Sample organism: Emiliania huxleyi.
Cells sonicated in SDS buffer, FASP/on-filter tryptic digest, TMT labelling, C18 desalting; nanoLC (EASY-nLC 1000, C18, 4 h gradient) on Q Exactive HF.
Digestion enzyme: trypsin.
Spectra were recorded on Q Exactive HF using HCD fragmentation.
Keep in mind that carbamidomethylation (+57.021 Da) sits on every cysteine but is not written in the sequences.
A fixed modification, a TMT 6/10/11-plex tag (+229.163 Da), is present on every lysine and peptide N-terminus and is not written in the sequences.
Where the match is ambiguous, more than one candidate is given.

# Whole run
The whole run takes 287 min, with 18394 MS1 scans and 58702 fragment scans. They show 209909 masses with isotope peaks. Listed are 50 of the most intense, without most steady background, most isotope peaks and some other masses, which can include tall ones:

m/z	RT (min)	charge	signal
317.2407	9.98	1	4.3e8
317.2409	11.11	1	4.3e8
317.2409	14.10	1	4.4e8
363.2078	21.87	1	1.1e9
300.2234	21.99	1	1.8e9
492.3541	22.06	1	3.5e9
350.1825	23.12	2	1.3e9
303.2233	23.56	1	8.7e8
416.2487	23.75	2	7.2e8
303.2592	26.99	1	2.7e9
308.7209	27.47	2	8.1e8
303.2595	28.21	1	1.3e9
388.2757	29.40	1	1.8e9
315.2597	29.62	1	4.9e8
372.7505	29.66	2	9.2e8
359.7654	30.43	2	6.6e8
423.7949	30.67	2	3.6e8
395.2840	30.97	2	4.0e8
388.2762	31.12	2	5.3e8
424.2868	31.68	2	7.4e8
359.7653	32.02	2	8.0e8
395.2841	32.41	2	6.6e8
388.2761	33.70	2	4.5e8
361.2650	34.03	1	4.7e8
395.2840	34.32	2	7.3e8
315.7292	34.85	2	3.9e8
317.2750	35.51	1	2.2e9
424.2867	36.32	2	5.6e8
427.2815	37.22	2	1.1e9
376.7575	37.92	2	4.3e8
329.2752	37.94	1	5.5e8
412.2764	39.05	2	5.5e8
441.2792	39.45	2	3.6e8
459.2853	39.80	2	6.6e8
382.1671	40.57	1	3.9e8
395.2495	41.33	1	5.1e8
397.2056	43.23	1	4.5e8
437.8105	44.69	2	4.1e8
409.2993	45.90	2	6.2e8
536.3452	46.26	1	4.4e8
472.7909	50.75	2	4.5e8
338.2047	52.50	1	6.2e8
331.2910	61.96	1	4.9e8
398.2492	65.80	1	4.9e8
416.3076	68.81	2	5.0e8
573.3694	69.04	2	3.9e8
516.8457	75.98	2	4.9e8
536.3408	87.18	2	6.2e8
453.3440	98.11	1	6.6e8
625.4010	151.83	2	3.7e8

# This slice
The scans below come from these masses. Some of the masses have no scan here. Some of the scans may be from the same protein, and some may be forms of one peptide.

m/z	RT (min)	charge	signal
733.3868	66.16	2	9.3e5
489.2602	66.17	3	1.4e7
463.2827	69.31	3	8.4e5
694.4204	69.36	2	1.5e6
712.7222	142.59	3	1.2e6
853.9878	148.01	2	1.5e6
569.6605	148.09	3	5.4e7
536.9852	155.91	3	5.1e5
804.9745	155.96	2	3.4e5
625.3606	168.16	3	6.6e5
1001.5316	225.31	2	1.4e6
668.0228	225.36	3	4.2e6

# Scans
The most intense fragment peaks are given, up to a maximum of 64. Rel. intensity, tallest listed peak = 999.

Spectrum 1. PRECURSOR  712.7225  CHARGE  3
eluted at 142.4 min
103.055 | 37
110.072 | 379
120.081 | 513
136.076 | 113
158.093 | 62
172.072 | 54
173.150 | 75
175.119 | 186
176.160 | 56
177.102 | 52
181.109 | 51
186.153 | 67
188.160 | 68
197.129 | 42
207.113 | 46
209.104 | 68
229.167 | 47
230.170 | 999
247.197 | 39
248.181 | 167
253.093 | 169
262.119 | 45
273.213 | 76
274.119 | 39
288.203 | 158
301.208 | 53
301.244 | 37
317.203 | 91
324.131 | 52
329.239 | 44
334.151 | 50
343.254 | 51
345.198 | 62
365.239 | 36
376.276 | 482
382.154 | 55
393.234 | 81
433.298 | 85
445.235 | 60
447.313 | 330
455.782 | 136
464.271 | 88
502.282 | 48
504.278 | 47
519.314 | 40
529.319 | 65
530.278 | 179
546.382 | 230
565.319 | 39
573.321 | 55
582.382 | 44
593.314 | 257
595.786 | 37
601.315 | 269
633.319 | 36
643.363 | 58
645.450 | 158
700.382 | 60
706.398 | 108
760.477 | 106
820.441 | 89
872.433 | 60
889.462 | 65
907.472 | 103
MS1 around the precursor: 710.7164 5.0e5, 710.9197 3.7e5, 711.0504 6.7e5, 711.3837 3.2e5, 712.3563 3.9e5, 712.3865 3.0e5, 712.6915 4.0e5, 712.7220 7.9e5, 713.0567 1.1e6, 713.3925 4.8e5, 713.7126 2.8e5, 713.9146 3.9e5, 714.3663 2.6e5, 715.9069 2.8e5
Fragment annotation:
* 376.276 = y1 +K
* 447.313 = y2 +A
* 546.382 = y3 +V
* 645.450 = y4 +V
* 760.477 = y5 +D
* 393.234 = b1 +Y
* 464.271 = b2 +A
* 593.314 = b3 +E
* 706.398 = b4 +L
* 820.441 = b5 +N
* 907.472 = b6 +S
* 889.462 = b6-H2O
* 872.433 = b14-NH3++
* 365.239 = a1
* 565.319 = a3
* 181.109 = int AH-CO
* 209.104 = int AH
* 253.093 = int HD
* 262.119 = int FN
* 324.131 = int AHD
* 110.072 = H immonium
* 120.081 = F immonium
* 136.076 = Y immonium
* 230.170 = whole tag
Best candidate: YAELNSFNAHDVVAK
Confidence in the match: 99%

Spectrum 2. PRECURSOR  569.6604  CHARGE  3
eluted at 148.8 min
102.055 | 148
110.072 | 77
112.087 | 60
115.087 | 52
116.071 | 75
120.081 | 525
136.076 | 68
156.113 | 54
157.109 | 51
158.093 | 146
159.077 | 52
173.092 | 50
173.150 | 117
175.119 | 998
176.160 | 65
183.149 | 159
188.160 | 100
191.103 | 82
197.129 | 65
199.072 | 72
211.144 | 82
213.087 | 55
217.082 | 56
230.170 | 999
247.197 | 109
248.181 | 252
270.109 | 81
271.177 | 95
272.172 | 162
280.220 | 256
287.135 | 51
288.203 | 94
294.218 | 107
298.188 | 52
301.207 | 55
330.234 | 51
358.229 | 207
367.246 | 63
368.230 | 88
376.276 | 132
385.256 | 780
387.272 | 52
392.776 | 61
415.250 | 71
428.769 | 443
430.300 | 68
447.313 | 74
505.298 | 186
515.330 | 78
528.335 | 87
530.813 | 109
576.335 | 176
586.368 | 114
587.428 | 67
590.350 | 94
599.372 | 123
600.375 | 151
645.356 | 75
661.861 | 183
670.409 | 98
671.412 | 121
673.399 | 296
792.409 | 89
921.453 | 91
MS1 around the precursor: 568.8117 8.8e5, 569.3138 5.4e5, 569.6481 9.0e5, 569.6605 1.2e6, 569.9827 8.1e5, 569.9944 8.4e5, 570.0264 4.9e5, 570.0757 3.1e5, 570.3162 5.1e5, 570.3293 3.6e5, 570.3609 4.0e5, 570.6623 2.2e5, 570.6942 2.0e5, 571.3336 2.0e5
Fragment annotation:
* 175.119 = y1 +R
* 288.203 = y2 +L
* 385.256 = y3 +P
* 587.428 = b1 +K
* 294.218 = b1++
* 428.769 = b4++ +PGD
* 530.813 = b6++ +FG
* 661.861 = b8++ +FD
* 157.109 = y1-H2O
* 158.093 = y1-NH3
* 271.177 = y2-NH3
* 367.246 = y3-H2O
* 368.230 = y3-NH3
* 270.109 = int PGD
* 112.087 = R-NH3 immonium
* 120.081 = F immonium
* 230.170 = whole tag
Best candidate: KPGDFGFDPLR
Confidence in the match: 99%
Probably mixed in: QFASEEISAQVLR (3+), giving y3 387.272, b2 505.298, y4 515.330, b3 576.335, y5 586.368, y6 673.399, b5 792.409, b6 921.453

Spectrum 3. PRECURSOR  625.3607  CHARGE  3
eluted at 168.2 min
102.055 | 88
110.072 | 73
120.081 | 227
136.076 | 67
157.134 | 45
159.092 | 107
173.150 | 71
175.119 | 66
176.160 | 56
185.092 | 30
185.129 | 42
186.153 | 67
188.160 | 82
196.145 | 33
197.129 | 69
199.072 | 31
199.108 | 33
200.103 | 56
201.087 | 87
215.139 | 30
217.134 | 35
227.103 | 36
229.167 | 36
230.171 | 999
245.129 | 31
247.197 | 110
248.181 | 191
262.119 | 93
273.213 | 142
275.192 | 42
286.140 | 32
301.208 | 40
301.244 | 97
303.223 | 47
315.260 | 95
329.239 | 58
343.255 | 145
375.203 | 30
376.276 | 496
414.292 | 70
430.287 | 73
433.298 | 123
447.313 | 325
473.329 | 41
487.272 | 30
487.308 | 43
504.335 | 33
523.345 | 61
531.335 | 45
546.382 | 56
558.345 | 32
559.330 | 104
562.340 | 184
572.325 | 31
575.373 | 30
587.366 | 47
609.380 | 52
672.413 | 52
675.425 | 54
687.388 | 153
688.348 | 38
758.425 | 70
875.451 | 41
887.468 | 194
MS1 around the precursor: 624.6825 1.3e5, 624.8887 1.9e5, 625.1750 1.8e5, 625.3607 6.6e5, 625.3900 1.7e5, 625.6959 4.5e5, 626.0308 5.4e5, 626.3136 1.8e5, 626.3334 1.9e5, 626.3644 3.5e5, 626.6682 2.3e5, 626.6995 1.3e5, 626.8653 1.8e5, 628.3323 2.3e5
Fragment annotation:
* 376.276 = y1 +K
* 447.313 = y2 +A
* 562.340 = y3 +D
* 675.425 = y4 +L
* 343.255 = b1 +L
* 414.292 = b2 +A
* 558.345 = b4 +SG
* 687.388 = b5 +E
* 758.425 = b6 +A
* 887.468 = b7 +E
* 430.287 = y2-NH3
* 315.260 = a1
* 473.329 = a3
* 102.055 = E immonium
* 230.171 = whole tag
Best candidate: LASGEAELAQLDAK
Confidence in the match: 99%

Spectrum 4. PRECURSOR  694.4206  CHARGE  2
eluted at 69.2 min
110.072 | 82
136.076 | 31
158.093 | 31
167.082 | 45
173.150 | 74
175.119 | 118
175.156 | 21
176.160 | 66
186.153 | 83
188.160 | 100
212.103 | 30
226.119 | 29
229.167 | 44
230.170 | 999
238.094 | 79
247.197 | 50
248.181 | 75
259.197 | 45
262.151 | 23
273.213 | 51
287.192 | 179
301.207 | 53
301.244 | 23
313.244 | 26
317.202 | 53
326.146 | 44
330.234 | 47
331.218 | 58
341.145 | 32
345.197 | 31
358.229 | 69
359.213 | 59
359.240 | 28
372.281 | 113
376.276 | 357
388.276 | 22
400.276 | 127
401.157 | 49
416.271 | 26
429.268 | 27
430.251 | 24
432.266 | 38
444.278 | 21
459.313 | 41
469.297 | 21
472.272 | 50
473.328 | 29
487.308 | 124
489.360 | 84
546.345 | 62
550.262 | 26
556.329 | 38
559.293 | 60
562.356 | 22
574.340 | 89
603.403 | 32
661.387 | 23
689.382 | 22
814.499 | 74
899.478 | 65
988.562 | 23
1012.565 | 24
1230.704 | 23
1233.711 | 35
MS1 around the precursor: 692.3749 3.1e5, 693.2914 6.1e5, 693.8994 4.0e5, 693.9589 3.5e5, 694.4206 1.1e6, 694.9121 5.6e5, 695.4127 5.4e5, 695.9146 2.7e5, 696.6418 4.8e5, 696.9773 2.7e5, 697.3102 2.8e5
Fragment annotation:
* 376.276 = y1 +K
* 489.360 = y2 +I
* 603.403 = y3 +N
* 814.499 = y5 +PN
* 988.562 = y7 +SS
* 287.192 = b1 +G
* 400.276 = b2 +L
* 487.308 = b3 +S
* 574.340 = b4 +S
* 899.478 = b7 +PNN
* 1012.565 = b8 +I
* 469.297 = b3-H2O
* 556.329 = b4-H2O
* 259.197 = a1
* 372.281 = a2
* 459.313 = a3
* 546.345 = a4
* 326.146 = int PNN
* 230.170 = whole tag
Best candidate: GLSSPNNIK
Confidence in the match: 99%

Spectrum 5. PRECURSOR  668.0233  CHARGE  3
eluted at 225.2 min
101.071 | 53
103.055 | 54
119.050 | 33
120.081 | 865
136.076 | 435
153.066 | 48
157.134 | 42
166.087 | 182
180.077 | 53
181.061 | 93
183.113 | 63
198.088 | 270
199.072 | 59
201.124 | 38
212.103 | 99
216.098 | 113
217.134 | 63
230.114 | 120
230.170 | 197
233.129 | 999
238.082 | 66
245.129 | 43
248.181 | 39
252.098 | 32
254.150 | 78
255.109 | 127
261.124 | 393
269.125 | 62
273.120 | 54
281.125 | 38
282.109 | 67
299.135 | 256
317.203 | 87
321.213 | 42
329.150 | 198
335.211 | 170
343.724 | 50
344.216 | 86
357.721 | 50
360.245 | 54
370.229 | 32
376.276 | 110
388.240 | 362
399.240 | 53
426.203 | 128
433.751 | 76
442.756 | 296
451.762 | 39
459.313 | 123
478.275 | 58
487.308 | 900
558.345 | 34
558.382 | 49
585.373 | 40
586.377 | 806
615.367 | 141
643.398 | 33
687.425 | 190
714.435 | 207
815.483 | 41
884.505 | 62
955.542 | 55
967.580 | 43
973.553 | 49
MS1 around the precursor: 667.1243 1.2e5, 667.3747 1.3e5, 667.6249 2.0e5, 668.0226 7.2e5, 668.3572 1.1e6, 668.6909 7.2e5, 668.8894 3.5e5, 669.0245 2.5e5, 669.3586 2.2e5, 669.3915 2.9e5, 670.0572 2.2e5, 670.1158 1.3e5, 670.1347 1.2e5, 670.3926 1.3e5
Fragment annotation:
* 166.087 = y1 +F
* 329.150 = y2 +Y
* 426.203 = y3 +P
* 317.203 = b1 +S
* 388.240 = b2 +A
* 487.308 = b3 +V
* 586.377 = b4 +V
* 687.425 = b5 +T
* 815.483 = b6 +Q
* 973.553 = b8 +SA
* 370.229 = b2-H2O
* 884.505 = b7-H2O
* 955.542 = b8-H2O
* 360.245 = a2
* 459.313 = a3
* 558.382 = a4
* 183.113 = int VT-H2O
* 198.088 = int QS-H2O
* 201.124 = int VT
* 212.103 = int TQ-H2O
* 216.098 = int QS
* 217.134 = int FP-CO
* 230.114 = int TQ
* 233.129 = int PY-CO
* 245.129 = int FP
* 255.109 = int GNT-H2O
* 261.124 = int PY
* 273.120 = int GNT
* 101.071 = Q immonium
* 120.081 = F immonium
* 136.076 = Y immonium
* 230.170 = whole tag
Best candidate: SAVVTQSALGNTAFPYF
Confidence in the match: 99%

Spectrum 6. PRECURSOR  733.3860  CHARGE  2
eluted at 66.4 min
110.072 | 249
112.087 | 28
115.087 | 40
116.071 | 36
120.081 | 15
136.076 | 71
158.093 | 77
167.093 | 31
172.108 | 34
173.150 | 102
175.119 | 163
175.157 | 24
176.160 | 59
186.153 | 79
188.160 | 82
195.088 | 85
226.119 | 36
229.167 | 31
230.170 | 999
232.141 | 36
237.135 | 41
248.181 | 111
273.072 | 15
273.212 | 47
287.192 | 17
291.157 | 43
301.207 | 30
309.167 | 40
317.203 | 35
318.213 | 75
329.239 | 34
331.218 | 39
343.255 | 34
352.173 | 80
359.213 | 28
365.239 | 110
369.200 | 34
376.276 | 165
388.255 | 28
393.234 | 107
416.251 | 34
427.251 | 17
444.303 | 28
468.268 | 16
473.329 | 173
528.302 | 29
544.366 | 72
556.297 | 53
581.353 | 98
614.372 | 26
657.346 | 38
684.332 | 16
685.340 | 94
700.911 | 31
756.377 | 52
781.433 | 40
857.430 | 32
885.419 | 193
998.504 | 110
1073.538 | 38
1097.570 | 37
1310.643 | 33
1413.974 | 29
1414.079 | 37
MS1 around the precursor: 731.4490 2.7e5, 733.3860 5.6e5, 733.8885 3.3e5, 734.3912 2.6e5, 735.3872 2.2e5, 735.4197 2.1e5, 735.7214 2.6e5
Fragment annotation:
* 175.119 = y1 +R
* 232.141 = y2 +G
* 369.200 = y3 +H
* 468.268 = y4 +V
* 581.353 = y5 +L
* 781.433 = y7 +AE
* 1073.538 = y9 +YE
* 393.234 = b1 +Y
* 556.297 = b2 +Y
* 685.340 = b3 +E
* 756.377 = b4 +A
* 885.419 = b5 +E
* 998.504 = b6 +L
* 1097.570 = b7 +V
* 158.093 = y1-NH3
* 352.173 = y3-NH3
* 365.239 = a1
* 528.302 = a2
* 657.346 = a3
* 857.430 = a5
* 110.072 = H immonium
* 112.087 = R-NH3 immonium
* 136.076 = Y immonium
* 230.170 = whole tag
Best candidate: YYEAELVHGR
Confidence in the match: 99%

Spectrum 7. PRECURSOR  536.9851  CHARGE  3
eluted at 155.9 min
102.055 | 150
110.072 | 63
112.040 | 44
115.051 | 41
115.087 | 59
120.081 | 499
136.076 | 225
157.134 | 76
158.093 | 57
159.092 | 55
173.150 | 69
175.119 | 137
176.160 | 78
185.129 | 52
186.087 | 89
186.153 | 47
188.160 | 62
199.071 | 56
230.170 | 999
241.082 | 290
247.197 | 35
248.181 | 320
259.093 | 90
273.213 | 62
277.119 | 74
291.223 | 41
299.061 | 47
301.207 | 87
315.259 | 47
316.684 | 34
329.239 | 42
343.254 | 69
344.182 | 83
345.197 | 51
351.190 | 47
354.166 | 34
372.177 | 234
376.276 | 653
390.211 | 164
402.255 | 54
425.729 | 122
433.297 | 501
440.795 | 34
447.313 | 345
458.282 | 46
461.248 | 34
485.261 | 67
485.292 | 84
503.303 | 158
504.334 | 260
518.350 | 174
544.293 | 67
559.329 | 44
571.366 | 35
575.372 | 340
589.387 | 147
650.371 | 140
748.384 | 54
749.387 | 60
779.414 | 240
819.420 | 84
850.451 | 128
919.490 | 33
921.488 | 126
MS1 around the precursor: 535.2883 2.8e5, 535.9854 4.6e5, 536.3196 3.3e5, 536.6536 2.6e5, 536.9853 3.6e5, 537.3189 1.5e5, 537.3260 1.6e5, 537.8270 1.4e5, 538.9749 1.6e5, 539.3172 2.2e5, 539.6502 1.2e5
Fragment annotation:
* 376.276 = y1 +K
* 433.297 = y2 +G
* 504.334 = y3 +A
* 575.372 = y4 +A
* 301.207 = b1 +A
* 402.255 = b2 +T
* 503.303 = b3 +T
* 650.371 = b4 +F
* 779.414 = b5 +E
* 850.451 = b6 +A
* 921.488 = b7 +A
* 485.292 = b3-H2O
* 273.213 = a1
* 102.055 = E immonium
* 120.081 = F immonium
* 230.170 = whole tag
Best candidate: ATTFEAALAAGK
Confidence in the match: 99%
Probably mixed in: AGEGFGAVLGAAK (3+), giving y2 447.313, y3 518.350, b4 544.293, b6 748.384, b7 819.420

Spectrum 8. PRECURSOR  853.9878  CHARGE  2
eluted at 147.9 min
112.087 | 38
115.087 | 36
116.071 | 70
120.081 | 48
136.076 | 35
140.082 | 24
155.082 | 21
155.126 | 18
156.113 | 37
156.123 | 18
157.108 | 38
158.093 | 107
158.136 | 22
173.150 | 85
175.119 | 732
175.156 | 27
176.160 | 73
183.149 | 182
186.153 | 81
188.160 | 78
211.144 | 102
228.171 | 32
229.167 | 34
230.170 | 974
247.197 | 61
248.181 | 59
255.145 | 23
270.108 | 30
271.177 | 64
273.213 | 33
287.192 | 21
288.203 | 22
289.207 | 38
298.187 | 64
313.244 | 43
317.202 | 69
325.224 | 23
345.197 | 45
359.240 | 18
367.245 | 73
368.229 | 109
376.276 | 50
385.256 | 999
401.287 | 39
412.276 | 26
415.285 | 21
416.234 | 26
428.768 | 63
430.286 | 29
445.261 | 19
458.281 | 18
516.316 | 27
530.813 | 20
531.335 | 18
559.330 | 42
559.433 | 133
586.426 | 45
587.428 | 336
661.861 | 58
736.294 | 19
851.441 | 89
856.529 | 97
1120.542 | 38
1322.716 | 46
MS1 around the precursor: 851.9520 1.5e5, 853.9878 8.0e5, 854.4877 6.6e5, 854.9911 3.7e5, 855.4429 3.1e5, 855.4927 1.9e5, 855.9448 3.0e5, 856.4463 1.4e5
The same neutral mass as scan 2, in a different charge state. The peaks in common include scan 2's b1, b6++, b8++, y1, y2 and y3.
Fragment annotation:
* 175.119 = y1 +R
* 288.203 = y2 +L
* 385.256 = y3 +P
* 851.441 = y7
* 1120.542 = y10 +PGD
* 587.428 = b1 +K
* 856.529 = b4 +PGD
* 530.813 = b6++ +FG
* 1322.716 = b8 +FD
* 661.861 = b8++
* 157.108 = y1-H2O
* 158.093 = y1-NH3
* 271.177 = y2-NH3
* 367.245 = y3-H2O
* 368.229 = y3-NH3
* 559.433 = a1
* 155.082 = int PG
* 183.149 = int PL-CO
* 211.144 = int PL
* 270.108 = int PGD
* 112.087 = R-NH3 immonium
* 120.081 = F immonium
* 230.170 = whole tag
Best candidate: KPGDFGFDPLR
Confidence in the match: 99%

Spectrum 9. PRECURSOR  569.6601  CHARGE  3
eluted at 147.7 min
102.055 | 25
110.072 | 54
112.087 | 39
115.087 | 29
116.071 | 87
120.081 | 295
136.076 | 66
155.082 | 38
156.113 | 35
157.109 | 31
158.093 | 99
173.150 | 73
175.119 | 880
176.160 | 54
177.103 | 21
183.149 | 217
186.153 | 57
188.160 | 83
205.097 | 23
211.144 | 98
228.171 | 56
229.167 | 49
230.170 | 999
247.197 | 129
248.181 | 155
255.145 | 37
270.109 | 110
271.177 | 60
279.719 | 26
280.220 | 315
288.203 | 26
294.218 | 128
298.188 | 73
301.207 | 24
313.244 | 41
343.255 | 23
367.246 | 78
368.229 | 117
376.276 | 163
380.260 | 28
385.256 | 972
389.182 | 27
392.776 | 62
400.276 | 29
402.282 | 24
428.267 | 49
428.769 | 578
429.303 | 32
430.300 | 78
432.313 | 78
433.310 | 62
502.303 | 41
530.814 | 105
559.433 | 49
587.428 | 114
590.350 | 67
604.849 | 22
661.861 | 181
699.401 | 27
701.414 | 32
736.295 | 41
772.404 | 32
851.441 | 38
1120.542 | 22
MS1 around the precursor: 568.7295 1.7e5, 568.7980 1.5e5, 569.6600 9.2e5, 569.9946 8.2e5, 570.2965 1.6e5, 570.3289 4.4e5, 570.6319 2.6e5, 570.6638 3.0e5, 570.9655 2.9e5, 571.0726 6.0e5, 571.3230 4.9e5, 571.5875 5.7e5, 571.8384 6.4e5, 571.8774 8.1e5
The same precursor as scan 2. The peaks in common include scan 2's b1, b1++, b4++, b6++, b8++, y1, y2 and y3.
Fragment annotation:
* 175.119 = y1 +R
* 288.203 = y2 +L
* 385.256 = y3 +P
* 851.441 = y7
* 1120.542 = y10 +PGD
* 587.428 = b1 +K
* 294.218 = b1++
* 428.769 = b4++ +PGD
* 502.303 = b5++ +F
* 530.814 = b6++ +G
* 661.861 = b8++ +FD
* 157.109 = y1-H2O
* 158.093 = y1-NH3
* 271.177 = y2-NH3
* 367.246 = y3-H2O
* 368.229 = y3-NH3
* 559.433 = a1
* 155.082 = int PG
* 177.103 = int FG-CO
* 183.149 = int PL-CO
* 205.097 = int FG
* 211.144 = int PL
* 270.109 = int PGD
* 112.087 = R-NH3 immonium
* 120.081 = F immonium
* 230.170 = whole tag
Best candidate: KPGDFGFDPLR
Confidence in the match: 99%

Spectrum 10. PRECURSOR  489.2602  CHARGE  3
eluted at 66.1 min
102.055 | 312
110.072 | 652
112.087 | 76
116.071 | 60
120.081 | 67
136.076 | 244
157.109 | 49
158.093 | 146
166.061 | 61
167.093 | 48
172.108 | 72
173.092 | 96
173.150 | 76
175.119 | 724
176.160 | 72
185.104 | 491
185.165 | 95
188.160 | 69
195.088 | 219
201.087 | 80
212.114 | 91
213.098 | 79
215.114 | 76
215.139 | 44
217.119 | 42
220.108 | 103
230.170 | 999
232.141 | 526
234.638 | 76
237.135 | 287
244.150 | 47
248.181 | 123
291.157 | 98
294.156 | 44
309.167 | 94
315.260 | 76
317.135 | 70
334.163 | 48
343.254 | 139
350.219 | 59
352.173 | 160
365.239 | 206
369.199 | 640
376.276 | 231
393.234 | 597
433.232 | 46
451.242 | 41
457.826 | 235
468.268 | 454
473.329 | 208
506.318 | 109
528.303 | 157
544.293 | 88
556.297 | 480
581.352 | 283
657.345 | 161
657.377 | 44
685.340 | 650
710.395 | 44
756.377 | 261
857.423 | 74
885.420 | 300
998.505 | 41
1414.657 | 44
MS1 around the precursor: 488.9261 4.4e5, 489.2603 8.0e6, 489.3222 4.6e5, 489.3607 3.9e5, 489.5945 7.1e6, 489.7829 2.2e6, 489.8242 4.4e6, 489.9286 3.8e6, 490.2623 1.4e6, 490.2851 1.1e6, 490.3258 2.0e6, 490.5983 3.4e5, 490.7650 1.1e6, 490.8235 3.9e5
Same neutral mass as scan 6, at another charge and at about the same time. The peaks in common include scan 6's b4, b5, b6, y1, y2, y3, y4 and y5.
Fragment annotation:
* 175.119 = y1 +R
* 232.141 = y2 +G
* 369.199 = y3 +H
* 185.104 = y3++
* 468.268 = y4 +V
* 234.638 = y4++
* 581.352 = y5 +L
* 710.395 = y6 +E
* 393.234 = b1 +Y
* 556.297 = b2 +Y
* 685.340 = b3 +E
* 756.377 = b4 +A
* 885.420 = b5 +E
* 998.505 = b6 +L
* 157.109 = y1-H2O
* 158.093 = y1-NH3
* 215.114 = y2-NH3
* 352.173 = y3-NH3
* 451.242 = y4-NH3
* 365.239 = a1
* 528.303 = a2
* 657.345 = a3
* 857.423 = a5
* 167.093 = int HG-CO
* 173.092 = int EA-CO
* 195.088 = int HG
* 201.087 = int EA
* 237.135 = int VH
* 294.156 = int VHG
* 350.219 = int LVH
* 102.055 = E immonium
* 110.072 = H immonium
* 112.087 = R-NH3 immonium
* 136.076 = Y immonium
* 230.170 = whole tag
Best candidate: YYEAELVHGR
Confidence in the match: 99%

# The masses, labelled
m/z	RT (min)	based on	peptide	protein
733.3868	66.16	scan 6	YYEAELVHGR	Lhcf2
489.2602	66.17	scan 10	YYEAELVHGR	Lhcf2
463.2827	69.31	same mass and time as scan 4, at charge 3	GLSSPNNIK	Lhcf2
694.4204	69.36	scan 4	GLSSPNNIK	Lhcf2
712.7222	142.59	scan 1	YAELNSFNAHDVVAK	Lhcf2
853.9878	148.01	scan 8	KPGDFGFDPLR	Lhcf2
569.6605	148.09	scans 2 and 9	KPGDFGFDPLR	Lhcf2
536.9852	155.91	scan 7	ATTFEAALAAGK	PH domain-containing protein (R1EG96)
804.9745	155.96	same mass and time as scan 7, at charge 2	ATTFEAALAAGK	PH domain-containing protein (R1EG96)
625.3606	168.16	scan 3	LASGEAELAQLDAK	PH domain-containing protein (R1EG96)
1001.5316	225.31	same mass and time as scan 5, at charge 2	SAVVTQSALGNTAFPYF	Lhcf2
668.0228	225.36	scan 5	SAVVTQSALGNTAFPYF	Lhcf2

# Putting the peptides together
- Scans 1, 2, 4, 5, 6, 8, 9 and 10: 5 peptides of Light harvesting protein (Lhcf2, R1ED82). These scans cover residues 58-66, 100-114, 146-156, 166-175 and 182-198 of its 198 residues.
- Scans 3 and 7: 2 peptides of PH domain-containing protein (EMIHUDRAFT_444338, R1EG96). These scans cover residues 454-465 and 472-485 of its 783 residues.